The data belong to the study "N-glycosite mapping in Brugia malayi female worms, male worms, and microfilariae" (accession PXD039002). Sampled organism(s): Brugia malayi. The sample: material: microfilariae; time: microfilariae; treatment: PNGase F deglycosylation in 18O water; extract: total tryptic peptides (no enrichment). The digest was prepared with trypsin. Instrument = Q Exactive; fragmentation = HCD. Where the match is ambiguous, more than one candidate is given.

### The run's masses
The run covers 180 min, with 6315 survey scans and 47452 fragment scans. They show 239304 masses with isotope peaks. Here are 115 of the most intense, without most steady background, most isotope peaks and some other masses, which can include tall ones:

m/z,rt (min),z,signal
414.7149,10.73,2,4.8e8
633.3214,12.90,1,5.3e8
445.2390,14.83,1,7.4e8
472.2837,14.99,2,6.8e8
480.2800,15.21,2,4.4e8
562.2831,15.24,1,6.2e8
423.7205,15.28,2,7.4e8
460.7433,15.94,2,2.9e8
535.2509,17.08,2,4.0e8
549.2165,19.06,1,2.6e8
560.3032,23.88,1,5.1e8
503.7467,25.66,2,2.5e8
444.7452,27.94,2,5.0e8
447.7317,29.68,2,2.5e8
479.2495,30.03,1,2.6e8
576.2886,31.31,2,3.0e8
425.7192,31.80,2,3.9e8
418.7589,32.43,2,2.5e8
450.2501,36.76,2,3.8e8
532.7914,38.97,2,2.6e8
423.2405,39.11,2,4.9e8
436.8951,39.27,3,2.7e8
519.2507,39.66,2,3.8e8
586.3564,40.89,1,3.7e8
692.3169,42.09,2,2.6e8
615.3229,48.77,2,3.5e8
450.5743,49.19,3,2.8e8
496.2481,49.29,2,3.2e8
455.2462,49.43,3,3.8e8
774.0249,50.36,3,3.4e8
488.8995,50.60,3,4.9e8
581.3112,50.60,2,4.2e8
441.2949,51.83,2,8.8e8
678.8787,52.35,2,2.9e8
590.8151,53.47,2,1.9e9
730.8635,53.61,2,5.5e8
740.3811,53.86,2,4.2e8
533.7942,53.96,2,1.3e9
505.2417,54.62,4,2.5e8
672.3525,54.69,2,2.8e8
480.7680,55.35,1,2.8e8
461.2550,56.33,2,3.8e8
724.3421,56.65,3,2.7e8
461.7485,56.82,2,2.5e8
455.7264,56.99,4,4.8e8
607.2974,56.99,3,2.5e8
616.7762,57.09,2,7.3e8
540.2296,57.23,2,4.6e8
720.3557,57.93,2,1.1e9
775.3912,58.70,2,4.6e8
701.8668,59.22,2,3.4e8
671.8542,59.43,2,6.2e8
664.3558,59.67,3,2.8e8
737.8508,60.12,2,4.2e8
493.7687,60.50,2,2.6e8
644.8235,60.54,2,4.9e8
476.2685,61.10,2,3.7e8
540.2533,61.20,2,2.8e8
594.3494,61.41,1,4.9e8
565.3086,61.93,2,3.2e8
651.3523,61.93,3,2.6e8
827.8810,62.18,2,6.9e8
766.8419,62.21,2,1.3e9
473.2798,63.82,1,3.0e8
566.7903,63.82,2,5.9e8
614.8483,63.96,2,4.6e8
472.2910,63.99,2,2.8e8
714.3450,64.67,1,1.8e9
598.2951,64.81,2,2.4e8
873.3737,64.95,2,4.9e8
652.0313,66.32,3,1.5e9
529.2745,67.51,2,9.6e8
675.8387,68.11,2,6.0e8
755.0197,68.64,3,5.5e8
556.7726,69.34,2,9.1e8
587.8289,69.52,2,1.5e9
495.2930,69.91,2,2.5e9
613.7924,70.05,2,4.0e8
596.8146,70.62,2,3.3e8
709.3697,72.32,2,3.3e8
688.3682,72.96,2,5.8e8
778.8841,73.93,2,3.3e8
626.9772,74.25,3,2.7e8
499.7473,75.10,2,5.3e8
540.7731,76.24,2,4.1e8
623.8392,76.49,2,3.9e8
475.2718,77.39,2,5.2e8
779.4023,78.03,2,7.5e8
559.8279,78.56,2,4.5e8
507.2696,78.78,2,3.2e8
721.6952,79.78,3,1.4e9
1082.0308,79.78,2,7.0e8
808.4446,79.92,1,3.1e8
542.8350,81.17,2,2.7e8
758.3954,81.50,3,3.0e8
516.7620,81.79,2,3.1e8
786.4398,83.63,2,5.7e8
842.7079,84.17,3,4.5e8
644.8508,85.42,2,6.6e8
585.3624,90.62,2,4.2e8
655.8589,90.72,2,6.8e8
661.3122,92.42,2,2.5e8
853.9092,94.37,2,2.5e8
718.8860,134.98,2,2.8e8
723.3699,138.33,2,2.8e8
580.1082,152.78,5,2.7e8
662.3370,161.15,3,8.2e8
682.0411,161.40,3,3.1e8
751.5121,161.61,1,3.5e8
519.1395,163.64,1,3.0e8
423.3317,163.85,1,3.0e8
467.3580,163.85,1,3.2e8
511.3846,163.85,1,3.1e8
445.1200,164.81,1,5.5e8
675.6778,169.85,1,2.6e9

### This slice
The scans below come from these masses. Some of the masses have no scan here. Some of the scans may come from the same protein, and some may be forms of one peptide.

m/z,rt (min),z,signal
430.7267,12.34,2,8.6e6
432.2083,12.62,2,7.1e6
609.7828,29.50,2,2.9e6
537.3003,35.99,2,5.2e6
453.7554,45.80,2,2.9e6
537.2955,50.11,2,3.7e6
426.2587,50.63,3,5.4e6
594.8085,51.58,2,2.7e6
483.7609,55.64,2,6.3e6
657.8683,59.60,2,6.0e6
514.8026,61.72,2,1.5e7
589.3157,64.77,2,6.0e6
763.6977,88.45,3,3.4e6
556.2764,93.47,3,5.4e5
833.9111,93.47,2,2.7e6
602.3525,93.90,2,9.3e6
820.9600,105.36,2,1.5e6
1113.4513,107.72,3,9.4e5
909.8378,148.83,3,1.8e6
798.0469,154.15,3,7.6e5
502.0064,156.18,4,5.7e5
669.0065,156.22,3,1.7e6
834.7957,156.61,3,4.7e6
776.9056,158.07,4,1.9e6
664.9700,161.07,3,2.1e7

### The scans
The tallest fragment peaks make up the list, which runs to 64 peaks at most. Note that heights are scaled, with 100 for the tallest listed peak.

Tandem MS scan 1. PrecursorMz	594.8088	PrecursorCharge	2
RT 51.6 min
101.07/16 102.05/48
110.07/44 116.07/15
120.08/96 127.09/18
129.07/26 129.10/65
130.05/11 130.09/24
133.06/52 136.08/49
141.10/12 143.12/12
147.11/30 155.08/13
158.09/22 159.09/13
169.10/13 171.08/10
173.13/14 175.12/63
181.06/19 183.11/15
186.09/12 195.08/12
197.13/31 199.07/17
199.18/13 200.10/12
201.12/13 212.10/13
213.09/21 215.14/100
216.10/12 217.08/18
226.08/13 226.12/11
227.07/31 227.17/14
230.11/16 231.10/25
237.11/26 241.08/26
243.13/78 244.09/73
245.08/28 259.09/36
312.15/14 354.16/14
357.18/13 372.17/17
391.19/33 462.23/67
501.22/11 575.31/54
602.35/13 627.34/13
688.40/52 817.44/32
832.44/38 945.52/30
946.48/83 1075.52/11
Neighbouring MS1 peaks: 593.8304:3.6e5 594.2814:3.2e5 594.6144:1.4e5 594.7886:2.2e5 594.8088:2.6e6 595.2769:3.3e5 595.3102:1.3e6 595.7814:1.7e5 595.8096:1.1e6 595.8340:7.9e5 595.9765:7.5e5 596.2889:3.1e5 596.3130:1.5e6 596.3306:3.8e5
Annotated peaks: 175.12 (y1), 391.19 (y3), 462.23 (y4), 575.31 (y5), 688.40 (y6), 817.44 (y7), 946.48 (y8), 1075.52 (y9), 243.13 (b2), 372.17 (b3), 501.22 (b4), 158.09 (y1-17), 354.16 (b3-18), 215.14 (a2), 102.05 (imm(E))
Best hit: LEEELLASER (prob. 99%)
Protein: Bm5288, isoform c (Bm1_11925, A0A5S6PPL0)

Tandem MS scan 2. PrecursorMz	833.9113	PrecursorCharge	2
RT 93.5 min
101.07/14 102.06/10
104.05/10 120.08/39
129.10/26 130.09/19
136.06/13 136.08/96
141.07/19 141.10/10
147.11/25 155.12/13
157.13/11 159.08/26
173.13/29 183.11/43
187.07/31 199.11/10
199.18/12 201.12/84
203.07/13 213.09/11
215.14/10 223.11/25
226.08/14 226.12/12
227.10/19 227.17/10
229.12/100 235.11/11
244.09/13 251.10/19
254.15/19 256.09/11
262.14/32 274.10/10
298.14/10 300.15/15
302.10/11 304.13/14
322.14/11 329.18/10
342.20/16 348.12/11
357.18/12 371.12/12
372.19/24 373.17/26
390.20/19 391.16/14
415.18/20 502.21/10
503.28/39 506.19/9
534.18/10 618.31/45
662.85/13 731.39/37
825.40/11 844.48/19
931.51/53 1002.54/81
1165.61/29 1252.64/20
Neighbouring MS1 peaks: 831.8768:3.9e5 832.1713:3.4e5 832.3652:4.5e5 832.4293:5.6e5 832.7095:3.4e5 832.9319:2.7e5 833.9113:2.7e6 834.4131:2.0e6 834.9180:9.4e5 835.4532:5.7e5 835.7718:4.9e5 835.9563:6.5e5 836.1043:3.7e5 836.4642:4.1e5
Annotated peaks: 147.11 (y1), 262.14 (y2), 390.20 (y3), 503.28 (y4), 618.31 (y5), 731.39 (y6), 844.48 (y7), 931.51 (y8), 1002.54 (y9), 1165.61 (y10), 1252.64 (y11), 229.12 (b2), 300.15 (b3), 415.18 (b4), 502.21 (b5), 129.10 (y1-18), 130.09 (y1-17), 372.19 (y3-18), 373.17 (y3-17), 201.12 (a2), 825.40 (prec-17^2), 141.07 (int. AS-18), 159.08 (int. AS), 187.07 (int. DA), 199.18 (int. LI-28), 203.07 (int. DS), 223.11 (int. SY-28), 227.17 (int. LI), 235.11 (int. YA), 244.09 (int. QD), 251.10 (int. SY), 256.09 (int. ADS-18), 274.10 (int. ADS), 302.10 (int. DAD), 304.13 (int. SYA-18), 322.14 (int. SYA), 342.20 (int. LID), 357.18 (int. DLQ), 101.07 (imm(Q)), 136.08 (imm(Y))
Best hit: LDADSYASLIDLQDK (prob. 99%)
Protein: Phenylalanine--tRNA ligase beta subunit (bma-fars-3, A0A0I9R2Y5)

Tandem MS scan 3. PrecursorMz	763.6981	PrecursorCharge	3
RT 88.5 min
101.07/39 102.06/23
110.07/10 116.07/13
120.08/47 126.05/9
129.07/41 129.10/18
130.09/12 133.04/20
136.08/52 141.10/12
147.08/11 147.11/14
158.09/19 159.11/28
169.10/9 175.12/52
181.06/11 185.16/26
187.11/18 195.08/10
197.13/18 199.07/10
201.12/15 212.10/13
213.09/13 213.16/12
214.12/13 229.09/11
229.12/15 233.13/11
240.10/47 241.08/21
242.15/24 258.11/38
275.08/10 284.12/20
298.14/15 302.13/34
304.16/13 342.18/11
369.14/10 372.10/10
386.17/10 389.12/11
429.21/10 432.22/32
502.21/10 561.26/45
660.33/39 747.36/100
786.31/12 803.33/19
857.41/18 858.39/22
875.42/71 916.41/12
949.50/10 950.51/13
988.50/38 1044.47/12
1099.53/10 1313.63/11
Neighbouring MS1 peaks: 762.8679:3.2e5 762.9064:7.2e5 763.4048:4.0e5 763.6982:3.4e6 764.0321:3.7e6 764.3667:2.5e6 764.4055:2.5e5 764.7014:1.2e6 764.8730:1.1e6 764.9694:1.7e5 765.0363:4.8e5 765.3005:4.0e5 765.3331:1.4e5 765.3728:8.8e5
Annotated peaks: 175.12 (y1), 304.16 (y2), 432.22 (y3), 561.26 (y4), 660.33 (y5), 747.36 (y6), 875.42 (y7), 988.50 (y8), 187.11 (b2), 302.13 (b3), 803.33 (b7), 916.41 (b8), 1044.47 (b9), 158.09 (y1-17), 857.41 (y7-18), 858.39 (y7-17), 429.21 (y7-18^2), 1099.53 (y9-17), 169.10 (b2-18), 284.12 (b3-18), 786.31 (b7-17), 159.11 (a2), 201.12 (int. DL-28), 229.09 (int. NN), 229.12 (int. DL), 240.10 (int. QE-18), 242.15 (int. LQ), 258.11 (int. QE), 275.08 (int. C[Carbamidomethyl]N), 342.18 (int. NNL), 386.17 (int. QEQ), 389.12 (int. C[Carbamidomethyl]NN), 502.21 (int. LC[Carbamidomethyl]NN), 101.07 (imm(Q)), 102.06 (imm(E)), 133.04 (imm(C(cam)))
Best hit: VSDLC[Carbamidomethyl]NNLQEQLQSVEQER (prob. 99%)
Protein: Bm5288, isoform c (Bm1_11925, A0A5S6PPL0)

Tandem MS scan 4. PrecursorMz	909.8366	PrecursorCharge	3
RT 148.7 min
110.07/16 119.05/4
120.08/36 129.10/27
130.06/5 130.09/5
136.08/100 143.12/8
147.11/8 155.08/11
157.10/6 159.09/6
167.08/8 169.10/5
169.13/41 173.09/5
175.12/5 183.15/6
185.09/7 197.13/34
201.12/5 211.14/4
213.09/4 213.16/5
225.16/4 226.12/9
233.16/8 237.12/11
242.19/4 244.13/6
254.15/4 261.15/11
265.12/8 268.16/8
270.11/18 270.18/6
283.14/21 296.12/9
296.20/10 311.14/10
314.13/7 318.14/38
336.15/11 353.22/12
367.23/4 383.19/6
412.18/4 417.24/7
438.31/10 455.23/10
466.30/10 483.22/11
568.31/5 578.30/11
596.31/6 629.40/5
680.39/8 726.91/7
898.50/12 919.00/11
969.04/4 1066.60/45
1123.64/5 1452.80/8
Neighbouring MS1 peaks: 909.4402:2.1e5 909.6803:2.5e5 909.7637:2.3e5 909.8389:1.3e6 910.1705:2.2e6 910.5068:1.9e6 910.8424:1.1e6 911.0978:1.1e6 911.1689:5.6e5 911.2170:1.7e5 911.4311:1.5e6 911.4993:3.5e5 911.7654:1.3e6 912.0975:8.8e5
Annotated peaks: 147.11 (y1), 261.15 (y2), 417.24 (y4), 629.40 (y6), 898.50 (y9), 1452.80 (y14), 726.91 (y14^2), 919.00 (y18^2), 1066.60 (y21^2), 173.09 (b2), 336.15 (b3), 483.22 (b4), 596.31 (b5), 129.10 (y1-18), 130.09 (y1-17), 244.13 (y2-17), 155.08 (b2-18), 318.14 (b3-18), 578.30 (b5-18), 455.23 (a4), 568.31 (a5), 157.10 (int. VG), 167.08 (int. PS-18), 169.13 (int. PV-28), 183.15 (int. LP-28), 185.09 (int. PS), 197.13 (int. PV), 211.14 (int. LP), 213.09 (int. DP), 213.16 (int. LV), 237.12 (int. TY-28), 242.19 (int. LK), 265.12 (int. TY), 270.11 (int. PGD), 270.18 (int. VGL), 283.14 (int. YF-28), 296.12 (int. PSE-18), 296.20 (int. PVV), 311.14 (int. YF), 314.13 (int. PSE), 353.22 (int. PVVG), 383.19 (int. PGDL), 412.18 (int. TYF), 466.30 (int. PVVGL), 120.08 (imm(F)), 136.08 (imm(Y))
Best hit: ATYFLPVVGLVDPSELKPGDLVGVNK (prob. 90%)
Protein: 26S protease regulatory subunit 6A, putative (bma-rpt-5, A0A0K0JEX2)

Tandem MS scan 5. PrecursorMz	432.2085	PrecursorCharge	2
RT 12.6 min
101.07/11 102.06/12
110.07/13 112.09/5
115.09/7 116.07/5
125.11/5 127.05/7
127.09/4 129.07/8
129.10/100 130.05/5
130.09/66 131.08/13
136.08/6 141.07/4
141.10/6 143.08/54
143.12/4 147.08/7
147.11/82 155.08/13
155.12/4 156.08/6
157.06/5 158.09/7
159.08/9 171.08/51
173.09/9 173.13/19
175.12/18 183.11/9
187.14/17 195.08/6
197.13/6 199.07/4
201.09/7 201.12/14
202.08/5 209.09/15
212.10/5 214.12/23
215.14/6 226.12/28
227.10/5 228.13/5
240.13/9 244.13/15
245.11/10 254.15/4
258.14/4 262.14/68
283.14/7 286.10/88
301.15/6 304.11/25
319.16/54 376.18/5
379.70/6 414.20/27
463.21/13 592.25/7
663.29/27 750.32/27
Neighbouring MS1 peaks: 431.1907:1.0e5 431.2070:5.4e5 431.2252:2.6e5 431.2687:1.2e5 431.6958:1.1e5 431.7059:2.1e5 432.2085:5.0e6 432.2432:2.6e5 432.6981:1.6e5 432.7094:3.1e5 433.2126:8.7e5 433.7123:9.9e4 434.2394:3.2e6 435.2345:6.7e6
Annotated peaks: 147.11 (y1), 262.14 (y2), 376.18 (y3), 463.21 (y4), 592.25 (y5), 663.29 (y6), 750.32 (y7), 201.12 (b2), 129.10 (y1-18), 130.09 (y1-17), 244.13 (y2-18), 245.11 (y2-17), 183.11 (b2-18), 254.15 (b3-18), 173.13 (a2), 102.06 (imm(E))
Best hit: LSAESNDK (prob. 99%)
Protein: FACT complex subunit (Bma-spt-16, A0A4E9FUN8)

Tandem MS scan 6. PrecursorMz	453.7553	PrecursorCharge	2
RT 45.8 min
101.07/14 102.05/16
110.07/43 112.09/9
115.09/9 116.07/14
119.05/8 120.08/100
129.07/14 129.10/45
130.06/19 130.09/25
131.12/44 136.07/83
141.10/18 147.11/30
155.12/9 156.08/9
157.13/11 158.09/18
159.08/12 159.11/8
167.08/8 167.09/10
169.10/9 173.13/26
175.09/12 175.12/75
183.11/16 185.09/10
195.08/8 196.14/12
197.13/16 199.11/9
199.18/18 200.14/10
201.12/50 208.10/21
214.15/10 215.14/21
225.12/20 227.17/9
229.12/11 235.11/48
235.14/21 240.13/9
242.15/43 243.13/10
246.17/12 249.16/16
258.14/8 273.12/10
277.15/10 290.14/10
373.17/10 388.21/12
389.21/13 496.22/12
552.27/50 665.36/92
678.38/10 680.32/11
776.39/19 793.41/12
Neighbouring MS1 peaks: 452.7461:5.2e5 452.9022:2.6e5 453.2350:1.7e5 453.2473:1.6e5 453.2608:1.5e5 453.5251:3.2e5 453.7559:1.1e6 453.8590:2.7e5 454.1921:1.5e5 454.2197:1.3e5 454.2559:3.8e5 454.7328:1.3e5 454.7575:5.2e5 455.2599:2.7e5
Annotated peaks: 175.12 (y1), 290.14 (y2), 389.21 (y3), 552.27 (y4), 665.36 (y5), 242.15 (b2), 158.09 (y1-17), 273.12 (y2-17), 776.39 (y6-17), 388.21 (y6-18^2), 225.12 (b2-17), 214.15 (a2), 101.07 (imm(Q)), 112.09 (imm(R-17)), 136.07 (imm(Y))
Best hit: LQIYVDR (prob. 99%)
Protein: FACT complex subunit (Bma-spt-16, A0A4E9FUN8)

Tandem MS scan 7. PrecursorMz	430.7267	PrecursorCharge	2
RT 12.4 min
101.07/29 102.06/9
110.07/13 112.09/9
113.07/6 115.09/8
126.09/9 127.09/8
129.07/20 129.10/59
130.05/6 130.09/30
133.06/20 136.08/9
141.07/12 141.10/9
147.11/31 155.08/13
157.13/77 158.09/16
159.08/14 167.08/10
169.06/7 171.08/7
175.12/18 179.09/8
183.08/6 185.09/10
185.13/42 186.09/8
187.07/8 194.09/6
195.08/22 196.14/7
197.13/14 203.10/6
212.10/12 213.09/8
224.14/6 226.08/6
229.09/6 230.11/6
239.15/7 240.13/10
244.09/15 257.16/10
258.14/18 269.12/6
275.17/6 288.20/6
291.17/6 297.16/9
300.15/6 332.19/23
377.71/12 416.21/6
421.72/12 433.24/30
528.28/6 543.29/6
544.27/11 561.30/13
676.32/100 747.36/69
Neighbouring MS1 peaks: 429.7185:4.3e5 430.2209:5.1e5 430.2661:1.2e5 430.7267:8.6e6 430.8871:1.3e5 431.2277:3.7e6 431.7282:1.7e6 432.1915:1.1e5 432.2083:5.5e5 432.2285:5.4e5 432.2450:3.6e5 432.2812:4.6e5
Annotated peaks: 147.11 (y1), 275.17 (y2), 332.19 (y3), 433.24 (y4), 561.30 (y5), 676.32 (y6), 747.36 (y7), 185.13 (b2), 300.15 (b3), 129.10 (y1-18), 130.09 (y1-17), 257.16 (y2-18), 258.14 (y2-17), 416.21 (y4-17), 543.29 (y5-18), 544.27 (y5-17), 157.13 (a2), 421.72 (prec-18^2), 141.07 (int. TG-18), 158.09 (int. GQ-28), 159.08 (int. TG), 186.09 (int. GQ), 187.07 (int. AD), 212.10 (int. QT-18), 230.11 (int. QT), 244.09 (int. DQ), 101.07 (imm(Q))
Best hit: LADQTGQK (prob. 99%)
Protein: FACT complex subunit (Bma-spt-16, A0A4E9FUN8)

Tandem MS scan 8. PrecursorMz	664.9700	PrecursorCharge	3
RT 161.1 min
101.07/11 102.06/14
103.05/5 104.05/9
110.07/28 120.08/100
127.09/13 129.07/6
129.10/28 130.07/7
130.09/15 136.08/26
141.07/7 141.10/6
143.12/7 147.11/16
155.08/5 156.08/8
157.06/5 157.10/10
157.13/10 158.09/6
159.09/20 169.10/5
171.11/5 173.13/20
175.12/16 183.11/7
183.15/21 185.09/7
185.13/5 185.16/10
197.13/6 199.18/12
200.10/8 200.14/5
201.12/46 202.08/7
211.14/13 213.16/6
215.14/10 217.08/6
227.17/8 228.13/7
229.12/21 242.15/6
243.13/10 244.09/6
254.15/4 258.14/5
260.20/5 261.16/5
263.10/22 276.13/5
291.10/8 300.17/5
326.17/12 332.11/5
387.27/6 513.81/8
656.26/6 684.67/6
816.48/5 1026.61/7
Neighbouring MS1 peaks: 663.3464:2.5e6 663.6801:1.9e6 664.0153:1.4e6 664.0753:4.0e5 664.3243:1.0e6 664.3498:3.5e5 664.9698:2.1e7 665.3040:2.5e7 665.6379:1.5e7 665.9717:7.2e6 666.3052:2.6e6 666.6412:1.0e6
Annotated peaks: -
Best hit: unknown

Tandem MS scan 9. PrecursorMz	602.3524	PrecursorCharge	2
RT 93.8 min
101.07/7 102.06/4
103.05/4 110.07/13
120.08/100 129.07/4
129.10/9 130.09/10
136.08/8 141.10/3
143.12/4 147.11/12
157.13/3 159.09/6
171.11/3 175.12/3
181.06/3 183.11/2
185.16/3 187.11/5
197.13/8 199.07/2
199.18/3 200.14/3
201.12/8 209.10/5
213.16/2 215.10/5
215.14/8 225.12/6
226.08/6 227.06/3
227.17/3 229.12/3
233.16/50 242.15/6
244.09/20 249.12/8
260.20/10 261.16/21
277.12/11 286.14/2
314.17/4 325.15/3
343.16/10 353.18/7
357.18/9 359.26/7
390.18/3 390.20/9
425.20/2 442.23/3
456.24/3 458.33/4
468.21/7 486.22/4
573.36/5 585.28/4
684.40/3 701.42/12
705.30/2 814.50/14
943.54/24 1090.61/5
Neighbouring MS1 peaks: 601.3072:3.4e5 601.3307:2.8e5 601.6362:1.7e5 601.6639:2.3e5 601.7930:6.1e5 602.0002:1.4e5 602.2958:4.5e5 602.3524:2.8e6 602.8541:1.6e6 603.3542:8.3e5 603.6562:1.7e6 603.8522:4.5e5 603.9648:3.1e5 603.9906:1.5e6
Annotated peaks: 147.11 (y1), 260.20 (y2), 359.26 (y3), 458.33 (y4), 573.36 (y5), 701.42 (y6), 814.50 (y7), 943.54 (y8), 1090.61 (y9), 261.16 (b2), 390.20 (b3), 129.10 (y1-18), 130.09 (y1-17), 233.16 (a2), 185.16 (int. VL-28), 187.11 (int. DV-28), 213.16 (int. VL), 215.10 (int. DV), 242.15 (int. IQ), 244.09 (int. QD), 249.12 (int. FE-28), 277.12 (int. FE), 314.17 (int. DVV), 343.16 (int. QDV), 357.18 (int. IQD), 442.23 (int. QDVV), 456.24 (int. IQDV), 486.22 (int. EIQD), 101.07 (imm(Q)), 102.06 (imm(E)), 120.08 (imm(F))
Best hit: LFEIQDVVLK (prob. 99%)
Protein: Phenylalanine--tRNA ligase beta subunit (bma-fars-3, A0A0I9R2Y5)

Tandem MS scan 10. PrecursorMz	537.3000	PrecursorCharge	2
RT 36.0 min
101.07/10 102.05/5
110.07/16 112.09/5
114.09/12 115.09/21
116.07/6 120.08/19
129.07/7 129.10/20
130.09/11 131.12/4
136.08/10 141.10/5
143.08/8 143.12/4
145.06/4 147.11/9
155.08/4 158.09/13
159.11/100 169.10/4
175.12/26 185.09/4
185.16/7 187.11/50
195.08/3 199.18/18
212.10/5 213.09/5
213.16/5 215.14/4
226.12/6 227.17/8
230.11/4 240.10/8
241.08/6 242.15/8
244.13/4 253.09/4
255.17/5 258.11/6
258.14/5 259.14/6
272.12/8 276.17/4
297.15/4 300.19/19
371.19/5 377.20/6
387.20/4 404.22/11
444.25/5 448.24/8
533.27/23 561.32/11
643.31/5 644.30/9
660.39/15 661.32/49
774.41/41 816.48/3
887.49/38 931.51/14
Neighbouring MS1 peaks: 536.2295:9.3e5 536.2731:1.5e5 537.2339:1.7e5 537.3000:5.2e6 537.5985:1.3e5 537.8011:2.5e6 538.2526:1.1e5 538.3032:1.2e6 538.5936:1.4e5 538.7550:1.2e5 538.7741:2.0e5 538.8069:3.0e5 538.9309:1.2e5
Annotated peaks: 175.12 (y1), 276.17 (y2), 404.22 (y3), 533.27 (y4), 661.32 (y5), 774.41 (y6), 887.49 (y7), 444.25 (y7^2), 187.11 (b2), 300.19 (b3), 158.09 (y1-17), 259.14 (y2-17), 387.20 (y3-17), 643.31 (y5-18), 644.30 (y5-17), 169.10 (b2-18), 159.11 (a2), 185.16 (int. VL-28), 199.18 (int. LL-28), 212.10 (int. QT-18), 213.16 (int. VL), 227.17 (int. LL), 230.11 (int. QT), 240.10 (int. QE-18), 242.15 (int. LQ), 258.11 (int. QE), 371.19 (int. LQE), 101.07 (imm(Q)), 102.05 (imm(E)), 112.09 (imm(R-17))
Best hit: SVLLQEQTR (prob. 99%)
Protein: FACT complex subunit (Bma-spt-16, A0A4E9FUN8)

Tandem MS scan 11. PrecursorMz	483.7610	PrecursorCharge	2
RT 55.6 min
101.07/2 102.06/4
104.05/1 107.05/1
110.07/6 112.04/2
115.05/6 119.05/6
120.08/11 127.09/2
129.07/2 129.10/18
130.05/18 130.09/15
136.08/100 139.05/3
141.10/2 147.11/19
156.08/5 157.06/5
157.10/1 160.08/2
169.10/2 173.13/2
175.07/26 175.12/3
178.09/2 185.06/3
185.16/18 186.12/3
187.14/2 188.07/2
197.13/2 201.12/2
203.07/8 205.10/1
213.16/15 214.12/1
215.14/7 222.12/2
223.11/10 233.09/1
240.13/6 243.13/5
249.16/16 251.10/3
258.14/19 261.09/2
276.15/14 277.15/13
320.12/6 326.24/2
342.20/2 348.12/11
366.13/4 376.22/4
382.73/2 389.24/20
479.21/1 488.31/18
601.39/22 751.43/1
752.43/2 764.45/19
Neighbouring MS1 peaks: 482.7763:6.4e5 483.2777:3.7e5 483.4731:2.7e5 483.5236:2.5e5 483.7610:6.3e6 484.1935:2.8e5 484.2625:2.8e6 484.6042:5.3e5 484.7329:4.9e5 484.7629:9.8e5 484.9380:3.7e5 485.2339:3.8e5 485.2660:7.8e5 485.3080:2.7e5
Annotated peaks: 147.11 (y1), 276.15 (y2), 389.24 (y3), 488.31 (y4), 601.39 (y5), 764.45 (y6), 382.73 (y6^2), 203.07 (b2), 366.13 (b3), 479.21 (b4), 129.10 (y1-18), 130.09 (y1-17), 258.14 (y2-18), 185.06 (b2-18), 348.12 (b3-18), 175.07 (a2), 185.16 (int. LV-28), 213.16 (int. LV), 215.14 (int. LE-28), 223.11 (int. SY-28), 233.09 (int. SY-18), 243.13 (int. LE), 249.16 (int. YL-28), 251.10 (int. SY), 277.15 (int. YL), 326.24 (int. LVL), 342.20 (int. VLE), 376.22 (int. YLV), 102.06 (imm(E)), 136.08 (imm(Y))
Best hit: DSYLVLEK (prob. 99%)
Protein: 26S protease regulatory subunit 6A, putative (bma-rpt-5, A0A0K0JEX2)

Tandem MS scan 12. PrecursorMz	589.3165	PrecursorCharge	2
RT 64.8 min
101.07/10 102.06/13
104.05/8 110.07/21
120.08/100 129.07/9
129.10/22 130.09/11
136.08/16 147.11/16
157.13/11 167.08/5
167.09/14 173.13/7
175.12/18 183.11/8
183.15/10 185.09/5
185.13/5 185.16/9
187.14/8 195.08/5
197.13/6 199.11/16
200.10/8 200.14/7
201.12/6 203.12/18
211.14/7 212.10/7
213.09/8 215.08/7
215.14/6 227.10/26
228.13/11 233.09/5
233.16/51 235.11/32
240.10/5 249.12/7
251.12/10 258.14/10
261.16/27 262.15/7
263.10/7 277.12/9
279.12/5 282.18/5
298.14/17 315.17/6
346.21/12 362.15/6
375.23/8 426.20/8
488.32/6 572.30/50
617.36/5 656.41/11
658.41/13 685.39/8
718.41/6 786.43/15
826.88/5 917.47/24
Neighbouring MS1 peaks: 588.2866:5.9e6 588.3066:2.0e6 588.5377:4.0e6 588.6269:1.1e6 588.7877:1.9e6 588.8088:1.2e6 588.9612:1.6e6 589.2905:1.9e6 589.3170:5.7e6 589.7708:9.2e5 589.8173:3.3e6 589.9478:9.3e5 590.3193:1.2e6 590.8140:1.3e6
Annotated peaks: 147.11 (y1), 346.21 (y3), 572.30 (y5), 685.39 (y6), 786.43 (y7), 917.47 (y8), 261.16 (b2), 129.10 (y1-18), 130.09 (y1-17), 258.14 (y2-17), 233.16 (a2), 298.14 (int. PEA), 426.20 (int. PEAQ), 101.07 (imm(Q)), 102.06 (imm(E)), 104.05 (imm(M)), 120.08 (imm(F))
Best hit: IFMTIPEAQK (prob. 95%)
Protein: Uridine diphosphate glucose pyrophosphatase NUDT14 (Bm1_50645, A0A0H5S8U0)

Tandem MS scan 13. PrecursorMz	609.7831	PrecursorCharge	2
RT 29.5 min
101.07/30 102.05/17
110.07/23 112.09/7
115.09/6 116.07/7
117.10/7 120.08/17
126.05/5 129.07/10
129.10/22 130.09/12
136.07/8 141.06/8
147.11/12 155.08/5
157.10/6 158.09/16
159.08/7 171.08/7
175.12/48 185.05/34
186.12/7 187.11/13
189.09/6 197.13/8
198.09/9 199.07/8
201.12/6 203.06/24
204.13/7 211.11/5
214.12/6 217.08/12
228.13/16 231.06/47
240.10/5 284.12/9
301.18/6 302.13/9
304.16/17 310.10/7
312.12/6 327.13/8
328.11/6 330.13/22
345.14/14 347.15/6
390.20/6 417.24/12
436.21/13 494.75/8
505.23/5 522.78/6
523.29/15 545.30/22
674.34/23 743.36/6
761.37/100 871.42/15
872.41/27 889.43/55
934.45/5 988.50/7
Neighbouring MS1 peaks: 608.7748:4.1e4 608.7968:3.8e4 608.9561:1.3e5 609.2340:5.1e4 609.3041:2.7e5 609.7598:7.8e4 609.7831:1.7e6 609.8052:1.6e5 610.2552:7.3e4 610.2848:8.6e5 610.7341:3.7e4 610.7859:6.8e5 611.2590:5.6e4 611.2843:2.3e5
Annotated peaks: 175.12 (y1), 304.16 (y2), 417.24 (y3), 545.30 (y4), 674.34 (y5), 761.37 (y6), 889.43 (y7), 988.50 (y8), 494.75 (y8^2), 231.06 (b2), 330.13 (b3), 158.09 (y1-17), 743.36 (y6-18), 871.42 (y7-18), 872.41 (y7-17), 436.21 (y7-18^2), 312.12 (b3-18), 203.06 (a2), 302.13 (a3), 189.09 (int. SE-28), 199.07 (int. SE-18), 217.08 (int. SE), 228.13 (int. VQ), 327.13 (int. QSE-18), 345.14 (int. QSE), 101.07 (imm(Q)), 102.05 (imm(E)), 112.09 (imm(R-17))
Best hit: DDVQSEQLER (prob. 99%)
Protein: FACT complex subunit (Bma-spt-16, A0A4E9FUN8)

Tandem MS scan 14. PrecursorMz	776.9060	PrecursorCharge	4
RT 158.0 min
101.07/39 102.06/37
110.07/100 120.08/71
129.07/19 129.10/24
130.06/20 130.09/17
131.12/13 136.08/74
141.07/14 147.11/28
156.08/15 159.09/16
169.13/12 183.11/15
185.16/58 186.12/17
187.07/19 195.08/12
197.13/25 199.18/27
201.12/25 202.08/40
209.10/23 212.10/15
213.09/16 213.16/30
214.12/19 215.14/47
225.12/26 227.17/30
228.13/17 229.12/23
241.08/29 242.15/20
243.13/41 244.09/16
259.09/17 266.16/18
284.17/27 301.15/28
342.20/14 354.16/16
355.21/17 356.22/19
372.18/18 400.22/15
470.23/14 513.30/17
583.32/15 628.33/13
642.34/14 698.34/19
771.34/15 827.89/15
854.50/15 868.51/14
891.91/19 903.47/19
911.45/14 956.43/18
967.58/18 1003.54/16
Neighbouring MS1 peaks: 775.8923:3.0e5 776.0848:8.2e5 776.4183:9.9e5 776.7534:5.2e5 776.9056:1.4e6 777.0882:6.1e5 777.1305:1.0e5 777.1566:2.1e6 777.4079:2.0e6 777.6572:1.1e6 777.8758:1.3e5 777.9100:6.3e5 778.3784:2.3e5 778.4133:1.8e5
Annotated peaks: 147.11 (y1), 284.17 (y2), 355.21 (y3), 470.23 (y4), 583.32 (y5), 698.34 (y6), 911.45 (y8), 891.91 (y16^2), 956.43 (y17^2), 213.16 (b2), 513.30 (b5), 854.50 (b8), 967.58 (b9), 129.10 (y1-18), 130.09 (y1-17), 266.16 (y2-18), 185.16 (a2), 301.15 (int. VSN), 342.20 (int. VEL), 354.16 (int. LEE-18), 356.22 (int. ELL), 372.18 (int. LEE), 400.22 (int. VSNV), 101.07 (imm(Q)), 102.06 (imm(E)), 110.07 (imm(H))
Best hit: LVSNVVELLLLEELQEDEGANVDLDAHK (prob. 90%)
Protein: 26S protease regulatory subunit 6A, putative (bma-rpt-5, A0A0K0JEX2)

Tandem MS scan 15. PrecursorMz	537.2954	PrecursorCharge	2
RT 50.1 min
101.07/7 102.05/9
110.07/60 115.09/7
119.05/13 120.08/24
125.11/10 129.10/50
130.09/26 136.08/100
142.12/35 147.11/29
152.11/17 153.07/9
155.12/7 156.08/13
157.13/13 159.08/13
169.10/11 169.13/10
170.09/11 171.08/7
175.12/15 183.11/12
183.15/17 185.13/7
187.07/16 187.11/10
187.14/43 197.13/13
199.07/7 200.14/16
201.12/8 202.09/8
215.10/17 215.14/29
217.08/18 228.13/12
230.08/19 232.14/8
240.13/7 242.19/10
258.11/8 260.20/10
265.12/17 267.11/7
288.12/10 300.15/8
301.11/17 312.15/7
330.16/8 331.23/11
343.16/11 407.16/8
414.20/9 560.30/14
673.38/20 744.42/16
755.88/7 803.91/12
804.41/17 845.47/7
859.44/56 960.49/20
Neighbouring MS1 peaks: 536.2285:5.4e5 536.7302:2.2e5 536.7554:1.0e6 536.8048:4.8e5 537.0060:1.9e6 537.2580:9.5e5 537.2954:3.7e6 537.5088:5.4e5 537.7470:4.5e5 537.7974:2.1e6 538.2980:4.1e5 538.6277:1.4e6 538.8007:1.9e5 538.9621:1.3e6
Annotated peaks: 147.11 (y1), 260.20 (y2), 331.23 (y3), 560.30 (y5), 673.38 (y6), 744.42 (y7), 859.44 (y8), 960.49 (y9), 215.14 (b2), 330.16 (b3), 129.10 (y1-18), 130.09 (y1-17), 242.19 (y2-18), 197.13 (b2-18), 312.15 (b3-18), 187.14 (a2), 288.12 (int. TDA), 300.15 (int. DAL), 301.11 (int. NDA), 343.16 (int. LND), 414.20 (int. DALN)
Best hit: LTDALNDAIK (prob. 99%)
Protein: Bm5288, isoform c (Bm1_11925, A0A5S6PPL0)

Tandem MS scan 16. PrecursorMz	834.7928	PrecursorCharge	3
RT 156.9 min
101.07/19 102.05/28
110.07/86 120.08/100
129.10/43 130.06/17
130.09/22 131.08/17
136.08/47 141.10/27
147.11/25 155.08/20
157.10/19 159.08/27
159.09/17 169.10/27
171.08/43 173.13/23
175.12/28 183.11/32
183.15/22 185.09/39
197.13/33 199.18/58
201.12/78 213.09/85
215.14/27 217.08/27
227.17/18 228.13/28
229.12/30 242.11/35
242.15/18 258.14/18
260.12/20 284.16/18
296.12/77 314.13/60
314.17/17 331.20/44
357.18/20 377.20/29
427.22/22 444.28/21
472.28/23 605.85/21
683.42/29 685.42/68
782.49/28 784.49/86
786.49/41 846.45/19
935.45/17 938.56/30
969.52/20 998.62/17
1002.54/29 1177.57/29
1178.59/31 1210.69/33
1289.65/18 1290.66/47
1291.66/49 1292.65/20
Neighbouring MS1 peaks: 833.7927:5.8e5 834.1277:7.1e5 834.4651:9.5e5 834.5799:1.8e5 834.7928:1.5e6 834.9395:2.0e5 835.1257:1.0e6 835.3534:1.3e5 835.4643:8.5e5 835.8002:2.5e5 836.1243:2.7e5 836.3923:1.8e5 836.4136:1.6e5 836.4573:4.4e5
Annotated peaks: 147.11 (y1), 377.20 (y3), 846.45 (y7), 1002.54 (y9), 1289.65 (y12), 260.12 (b3), 472.28 (b5), 129.10 (y1-18), 130.09 (y1-17), 258.14 (y2-18), 171.08 (b2-18), 242.11 (b3-18), 969.52 (b10-18), 444.28 (a5), 102.05 (imm(E))
Best hit: TSAVLLSDTVLISAEGVNEILTEK (prob. 90%)
Protein: FACT complex subunit (Bma-spt-16, A0A4E9FUN8)

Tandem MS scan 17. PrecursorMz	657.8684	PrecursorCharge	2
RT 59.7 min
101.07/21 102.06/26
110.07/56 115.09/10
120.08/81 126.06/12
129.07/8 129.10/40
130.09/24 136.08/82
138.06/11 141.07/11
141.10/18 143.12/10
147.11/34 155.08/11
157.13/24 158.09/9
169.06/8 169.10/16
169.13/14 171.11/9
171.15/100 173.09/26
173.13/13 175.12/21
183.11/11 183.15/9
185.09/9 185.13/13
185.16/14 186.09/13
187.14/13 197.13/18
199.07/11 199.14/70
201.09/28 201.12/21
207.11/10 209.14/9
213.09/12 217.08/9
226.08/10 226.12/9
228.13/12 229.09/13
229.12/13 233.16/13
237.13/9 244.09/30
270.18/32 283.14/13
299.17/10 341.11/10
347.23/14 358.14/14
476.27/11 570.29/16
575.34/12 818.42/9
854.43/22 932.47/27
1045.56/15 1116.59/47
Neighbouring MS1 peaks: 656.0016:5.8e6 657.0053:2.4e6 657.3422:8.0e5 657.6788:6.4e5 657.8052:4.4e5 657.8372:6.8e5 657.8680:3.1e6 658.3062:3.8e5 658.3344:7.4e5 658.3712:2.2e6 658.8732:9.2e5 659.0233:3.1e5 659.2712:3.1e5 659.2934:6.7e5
Annotated peaks: 147.11 (y1), 347.23 (y3), 476.27 (y4), 575.34 (y5), 818.42 (y7), 932.47 (y8), 1045.56 (y9), 1116.59 (y10), 199.14 (b2), 270.18 (b3), 129.10 (y1-18), 130.09 (y1-17), 171.15 (a2), 299.17 (int. ALN), 358.14 (int. NNE), 102.06 (imm(E))
Best hit: VVALNNEVESLK (prob. 99%)
Protein: Bm5288, isoform c (Bm1_11925, A0A5S6PPL0)

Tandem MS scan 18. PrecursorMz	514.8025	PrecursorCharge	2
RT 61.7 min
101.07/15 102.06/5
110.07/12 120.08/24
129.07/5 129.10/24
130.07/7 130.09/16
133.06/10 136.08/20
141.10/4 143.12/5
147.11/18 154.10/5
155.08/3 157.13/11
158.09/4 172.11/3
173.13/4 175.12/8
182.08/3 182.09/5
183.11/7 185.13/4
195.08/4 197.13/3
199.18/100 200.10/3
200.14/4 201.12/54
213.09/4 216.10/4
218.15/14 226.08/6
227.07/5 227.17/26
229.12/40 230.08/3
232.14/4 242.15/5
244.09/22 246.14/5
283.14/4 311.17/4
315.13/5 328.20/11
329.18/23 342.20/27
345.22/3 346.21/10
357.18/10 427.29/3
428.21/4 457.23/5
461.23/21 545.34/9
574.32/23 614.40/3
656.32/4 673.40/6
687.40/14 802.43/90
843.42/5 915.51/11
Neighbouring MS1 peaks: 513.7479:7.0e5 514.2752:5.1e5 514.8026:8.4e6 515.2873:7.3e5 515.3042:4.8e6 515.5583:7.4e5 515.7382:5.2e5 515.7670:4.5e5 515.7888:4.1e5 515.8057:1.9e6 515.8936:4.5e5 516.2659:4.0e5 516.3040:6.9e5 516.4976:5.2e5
Annotated peaks: 147.11 (y1), 218.15 (y2), 346.21 (y3), 461.23 (y4), 574.32 (y5), 687.40 (y6), 802.43 (y7), 915.51 (y8), 227.17 (b2), 342.20 (b3), 129.10 (y1-18), 130.09 (y1-17), 200.14 (y2-18), 201.12 (y2-17), 328.20 (y3-18), 329.18 (y3-17), 199.18 (a2), 172.11 (int. QA-28), 200.10 (int. QA), 216.10 (int. DQ-28), 229.12 (int. ID), 244.09 (int. DQ), 315.13 (int. DQA), 357.18 (int. IDQ), 428.21 (int. IDQA), 457.23 (int. DIID), 101.07 (imm(Q))
Best hit: IIDIIDQAK (prob. 99%)
Protein: FACT complex subunit (Bma-spt-16, A0A4E9FUN8)

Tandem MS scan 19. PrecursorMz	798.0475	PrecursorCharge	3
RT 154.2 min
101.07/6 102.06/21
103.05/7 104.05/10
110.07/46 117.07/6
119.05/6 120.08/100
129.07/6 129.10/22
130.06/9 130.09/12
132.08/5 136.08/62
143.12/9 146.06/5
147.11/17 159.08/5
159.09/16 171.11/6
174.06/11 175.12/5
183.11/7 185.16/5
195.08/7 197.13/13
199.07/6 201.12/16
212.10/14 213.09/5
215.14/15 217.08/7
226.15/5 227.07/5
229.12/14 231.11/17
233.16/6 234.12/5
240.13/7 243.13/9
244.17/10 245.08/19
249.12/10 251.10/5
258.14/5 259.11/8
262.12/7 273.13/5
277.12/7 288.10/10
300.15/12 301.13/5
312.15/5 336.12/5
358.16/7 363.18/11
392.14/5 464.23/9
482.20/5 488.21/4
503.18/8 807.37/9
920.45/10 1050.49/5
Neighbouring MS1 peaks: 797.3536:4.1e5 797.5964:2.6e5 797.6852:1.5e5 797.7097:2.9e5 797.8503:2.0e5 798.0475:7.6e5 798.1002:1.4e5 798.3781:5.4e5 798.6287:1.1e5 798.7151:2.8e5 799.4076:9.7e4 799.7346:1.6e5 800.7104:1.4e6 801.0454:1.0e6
Annotated peaks: 147.11 (y1), 363.18 (y3), 464.23 (y4), 807.37 (y7), 920.45 (y8), 277.12 (b2), 129.10 (y1-18), 130.09 (y1-17), 258.14 (y2-18), 259.11 (b2-18), 503.18 (b4-18), 102.06 (a1), 249.12 (a2), 300.15 (int. GLE), 336.12 (int. DYG), 358.16 (int. EDL), 392.14 (int. FED), 120.08 (imm(F)), 136.08 (imm(Y))
Best hit: EFEDLLFDYGLELDEVTSEK via the M+1 peak (prob. 85%)
Protein: Phenylalanine--tRNA ligase beta subunit (bma-fars-3, A0A0I9R2Y5)

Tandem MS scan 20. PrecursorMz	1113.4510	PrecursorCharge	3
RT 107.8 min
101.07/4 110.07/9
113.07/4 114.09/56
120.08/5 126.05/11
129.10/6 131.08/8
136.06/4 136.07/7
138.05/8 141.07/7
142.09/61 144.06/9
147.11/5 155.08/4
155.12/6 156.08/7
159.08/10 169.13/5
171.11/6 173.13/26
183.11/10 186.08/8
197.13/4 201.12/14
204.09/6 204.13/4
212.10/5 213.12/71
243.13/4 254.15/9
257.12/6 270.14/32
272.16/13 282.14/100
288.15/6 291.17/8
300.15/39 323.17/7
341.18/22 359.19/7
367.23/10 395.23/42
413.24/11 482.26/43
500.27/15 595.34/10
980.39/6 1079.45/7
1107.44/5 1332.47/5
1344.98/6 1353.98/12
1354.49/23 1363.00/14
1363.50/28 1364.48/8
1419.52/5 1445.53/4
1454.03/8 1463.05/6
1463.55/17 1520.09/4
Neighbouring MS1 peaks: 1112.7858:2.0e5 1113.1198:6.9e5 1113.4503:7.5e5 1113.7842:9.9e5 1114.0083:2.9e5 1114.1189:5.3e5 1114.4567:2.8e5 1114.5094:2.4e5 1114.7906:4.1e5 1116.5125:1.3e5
Annotated peaks: -
Best hit: no confident match

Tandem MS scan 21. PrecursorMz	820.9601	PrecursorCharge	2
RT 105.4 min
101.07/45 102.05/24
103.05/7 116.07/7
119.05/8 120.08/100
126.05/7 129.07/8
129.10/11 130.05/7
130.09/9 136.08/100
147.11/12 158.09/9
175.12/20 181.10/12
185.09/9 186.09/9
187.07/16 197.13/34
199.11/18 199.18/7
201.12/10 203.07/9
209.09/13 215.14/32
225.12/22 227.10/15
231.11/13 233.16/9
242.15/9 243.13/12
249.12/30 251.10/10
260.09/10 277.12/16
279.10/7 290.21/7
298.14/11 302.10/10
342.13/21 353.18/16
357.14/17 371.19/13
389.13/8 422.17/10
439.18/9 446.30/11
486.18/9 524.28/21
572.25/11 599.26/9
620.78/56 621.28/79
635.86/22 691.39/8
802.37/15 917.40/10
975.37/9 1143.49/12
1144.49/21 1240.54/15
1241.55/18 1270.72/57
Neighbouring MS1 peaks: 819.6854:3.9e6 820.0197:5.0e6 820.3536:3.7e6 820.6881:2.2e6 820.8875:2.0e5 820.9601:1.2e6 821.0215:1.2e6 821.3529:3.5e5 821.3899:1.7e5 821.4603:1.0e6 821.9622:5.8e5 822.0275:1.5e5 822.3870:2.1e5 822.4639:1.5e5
Annotated peaks: 147.11 (y1), 446.30 (y4), 1270.72 (y12), 635.86 (y12^2), 243.13 (b2), 371.19 (b3), 129.10 (y1-18), 130.09 (y1-17), 225.12 (b2-18), 353.18 (b3-18), 102.05 (a1), 215.14 (a2), 101.07 (imm(Q))
Best hit: ELQPSGDELLISLVK (prob. 90%)
Protein: PPM-type phosphatase domain-containing protein (Bma-fem-2, A0A4E9F1P8)
Further peaks fit a co-eluting peptide: EFYSDGEFIEPPEDYDFTTR (3+, m/z 819.69): 175.12 (y1), 277.12 (b2), 524.28 (y4), 802.37 (y6), 917.40 (y7), 975.37 (b8), 1143.49 (y9), 1240.54 (y10)

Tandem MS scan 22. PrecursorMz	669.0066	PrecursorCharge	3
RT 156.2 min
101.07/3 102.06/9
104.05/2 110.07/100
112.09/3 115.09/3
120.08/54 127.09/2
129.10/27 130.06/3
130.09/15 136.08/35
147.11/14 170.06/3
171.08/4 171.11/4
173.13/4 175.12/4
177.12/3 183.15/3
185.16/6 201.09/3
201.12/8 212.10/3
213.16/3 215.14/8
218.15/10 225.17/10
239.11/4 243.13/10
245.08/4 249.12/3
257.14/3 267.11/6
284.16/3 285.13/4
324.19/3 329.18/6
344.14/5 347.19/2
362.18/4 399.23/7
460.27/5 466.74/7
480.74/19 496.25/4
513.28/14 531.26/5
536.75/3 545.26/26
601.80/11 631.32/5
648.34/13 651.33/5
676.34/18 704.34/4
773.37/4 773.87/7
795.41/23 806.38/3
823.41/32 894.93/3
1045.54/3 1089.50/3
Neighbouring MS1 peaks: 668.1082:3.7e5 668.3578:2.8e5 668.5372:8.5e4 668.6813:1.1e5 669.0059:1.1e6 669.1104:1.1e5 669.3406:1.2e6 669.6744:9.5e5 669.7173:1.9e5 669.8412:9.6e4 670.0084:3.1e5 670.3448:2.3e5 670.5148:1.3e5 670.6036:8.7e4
Annotated peaks: 147.11 (y1), 218.15 (y2), 347.19 (y3), 460.27 (y4), 704.34 (y6), 1045.54 (y9), 399.23 (b3), 513.28 (b4), 676.34 (b5), 823.41 (b6), 480.74 (b7^2), 1089.50 (b8), 545.26 (b8^2), 601.80 (b9^2), 651.33 (b10^2), 773.37 (b12^2), 129.10 (y1-18), 130.09 (y1-17), 201.12 (y2-17), 329.18 (y3-18), 127.09 (b2-17^2), 496.25 (b4-17), 806.38 (b6-17), 536.75 (b8-17^2), 648.34 (a5), 795.41 (a6), 185.16 (int. LV-28), 201.09 (int. EA), 213.16 (int. LV), 215.14 (int. IE-28), 239.11 (int. HE-28), 243.13 (int. IE), 245.08 (int. ED), 257.14 (int. FH-28), 267.11 (int. HE), 285.13 (int. FH), 344.14 (int. VED), 102.06 (imm(E)), 110.07 (imm(H)), 112.09 (imm(R-17)), 120.08 (imm(F)), 136.08 (imm(Y)), 773.87 (b12^2 M+1)
Best hit: RIENYFHELVEDIEAK (prob. 99%)
Protein: Bm5288, isoform c (Bm1_11925, A0A5S6PPL0)

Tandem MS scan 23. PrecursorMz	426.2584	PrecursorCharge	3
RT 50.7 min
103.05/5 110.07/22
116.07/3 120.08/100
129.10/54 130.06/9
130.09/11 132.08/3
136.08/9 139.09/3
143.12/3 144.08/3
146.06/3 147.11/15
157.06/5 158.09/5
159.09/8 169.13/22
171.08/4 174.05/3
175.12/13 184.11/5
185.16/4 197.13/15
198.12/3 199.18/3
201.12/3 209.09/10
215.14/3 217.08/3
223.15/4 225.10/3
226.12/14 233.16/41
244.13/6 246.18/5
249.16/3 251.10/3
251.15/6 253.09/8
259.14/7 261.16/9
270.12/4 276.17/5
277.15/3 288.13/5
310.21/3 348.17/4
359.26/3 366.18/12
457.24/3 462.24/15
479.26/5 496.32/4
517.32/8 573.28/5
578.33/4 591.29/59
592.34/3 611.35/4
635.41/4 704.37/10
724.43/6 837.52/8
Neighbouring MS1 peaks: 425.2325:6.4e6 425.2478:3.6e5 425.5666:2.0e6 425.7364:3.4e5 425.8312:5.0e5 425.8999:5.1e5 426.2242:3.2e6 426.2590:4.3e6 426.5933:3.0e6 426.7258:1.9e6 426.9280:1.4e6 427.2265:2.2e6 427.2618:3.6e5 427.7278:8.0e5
Annotated peaks: 147.11 (y1), 246.18 (y2), 359.26 (y3), 496.32 (y4), 611.35 (y5), 724.43 (y6), 837.52 (y7), 517.32 (y9^2), 244.13 (b2), 129.10 (y1-18), 130.09 (y1-17), 226.12 (b2-18), 110.07 (imm(H))
Best hit: DKPVILDHLVK (prob. 99%)
Protein: FACT complex subunit (Bma-spt-16, A0A4E9FUN8)

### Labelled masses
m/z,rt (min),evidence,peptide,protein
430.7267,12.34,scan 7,LADQTGQK,Bma-spt-16
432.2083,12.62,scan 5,LSAESNDK,Bma-spt-16
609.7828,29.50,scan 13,DDVQSEQLER,Bma-spt-16
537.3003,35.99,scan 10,SVLLQEQTR,Bma-spt-16
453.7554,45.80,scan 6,LQIYVDR,Bma-spt-16
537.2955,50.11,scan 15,LTDALNDAIK,"Bm5288, isoform c (A0A5S6PPL0)"
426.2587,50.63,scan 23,DKPVILDHLVK,Bma-spt-16
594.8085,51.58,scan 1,LEEELLASER,"Bm5288, isoform c (A0A5S6PPL0)"
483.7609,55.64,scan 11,DSYLVLEK,bma-rpt-5
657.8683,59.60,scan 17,VVALNNEVESLK,"Bm5288, isoform c (A0A5S6PPL0)"
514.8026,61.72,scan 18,IIDIIDQAK,Bma-spt-16
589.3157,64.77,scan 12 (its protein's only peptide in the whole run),IFMTIPEAQK,Uridine diphosphate glucose pyrophosphatase NUDT14 (A0A0H5S8U0) (rests on one peptide)
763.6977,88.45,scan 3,VSDLC[Carbamidomethyl]NNLQEQLQSVEQER,"Bm5288, isoform c (A0A5S6PPL0)"
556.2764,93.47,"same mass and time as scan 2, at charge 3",LDADSYASLIDLQDK,bma-fars-3
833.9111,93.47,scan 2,LDADSYASLIDLQDK,bma-fars-3
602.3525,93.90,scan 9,LFEIQDVVLK,bma-fars-3
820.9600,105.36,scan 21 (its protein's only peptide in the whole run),ELQPSGDELLISLVK,Bma-fem-2 (rests on one peptide)
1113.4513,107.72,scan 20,unassigned,-
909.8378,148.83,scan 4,ATYFLPVVGLVDPSELKPGDLVGVNK,bma-rpt-5
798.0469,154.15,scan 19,EFEDLLFDYGLELDEVTSEK via the M+1 peak,bma-fars-3
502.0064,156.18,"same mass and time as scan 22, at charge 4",RIENYFHELVEDIEAK,"Bm5288, isoform c (A0A5S6PPL0)"
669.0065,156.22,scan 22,RIENYFHELVEDIEAK,"Bm5288, isoform c (A0A5S6PPL0)"
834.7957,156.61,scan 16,TSAVLLSDTVLISAEGVNEILTEK,Bma-spt-16
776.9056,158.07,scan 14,LVSNVVELLLLEELQEDEGANVDLDAHK,bma-rpt-5
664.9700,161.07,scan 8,unassigned,-

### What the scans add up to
- Scans 1, 3, 15, 17 and 22: 5 peptides of Bm5288, isoform c (Bm1_11925, A0A5S6PPL0). These scans cover residues 324-333, 465-480, 494-512, 615-624 and 1374-1385 of its 2278 residues.
- Scans 2, 9 and 19: 3 peptides of Phenylalanine--tRNA ligase beta subunit (bma-fars-3, A0A0I9R2Y5). These scans cover residues 23-42, 134-148 and 486-495 of its 602 residues.
- Scans 4, 11 and 14: 3 peptides of 26S protease regulatory subunit 6A, putative (bma-rpt-5, A0A0K0JEX2). These scans cover residues 91-118 and 130-163 of its 439 residues.
- Scans 5, 6, 7, 10, 13, 16, 18 and 23: 8 peptides of FACT complex subunit (Bma-spt-16, A0A4E9FUN8). These scans cover residues 203-211, 259-266, 337-347, 400-423, 462-470, 498-505, 532-538 and 765-774 of its 1033 residues.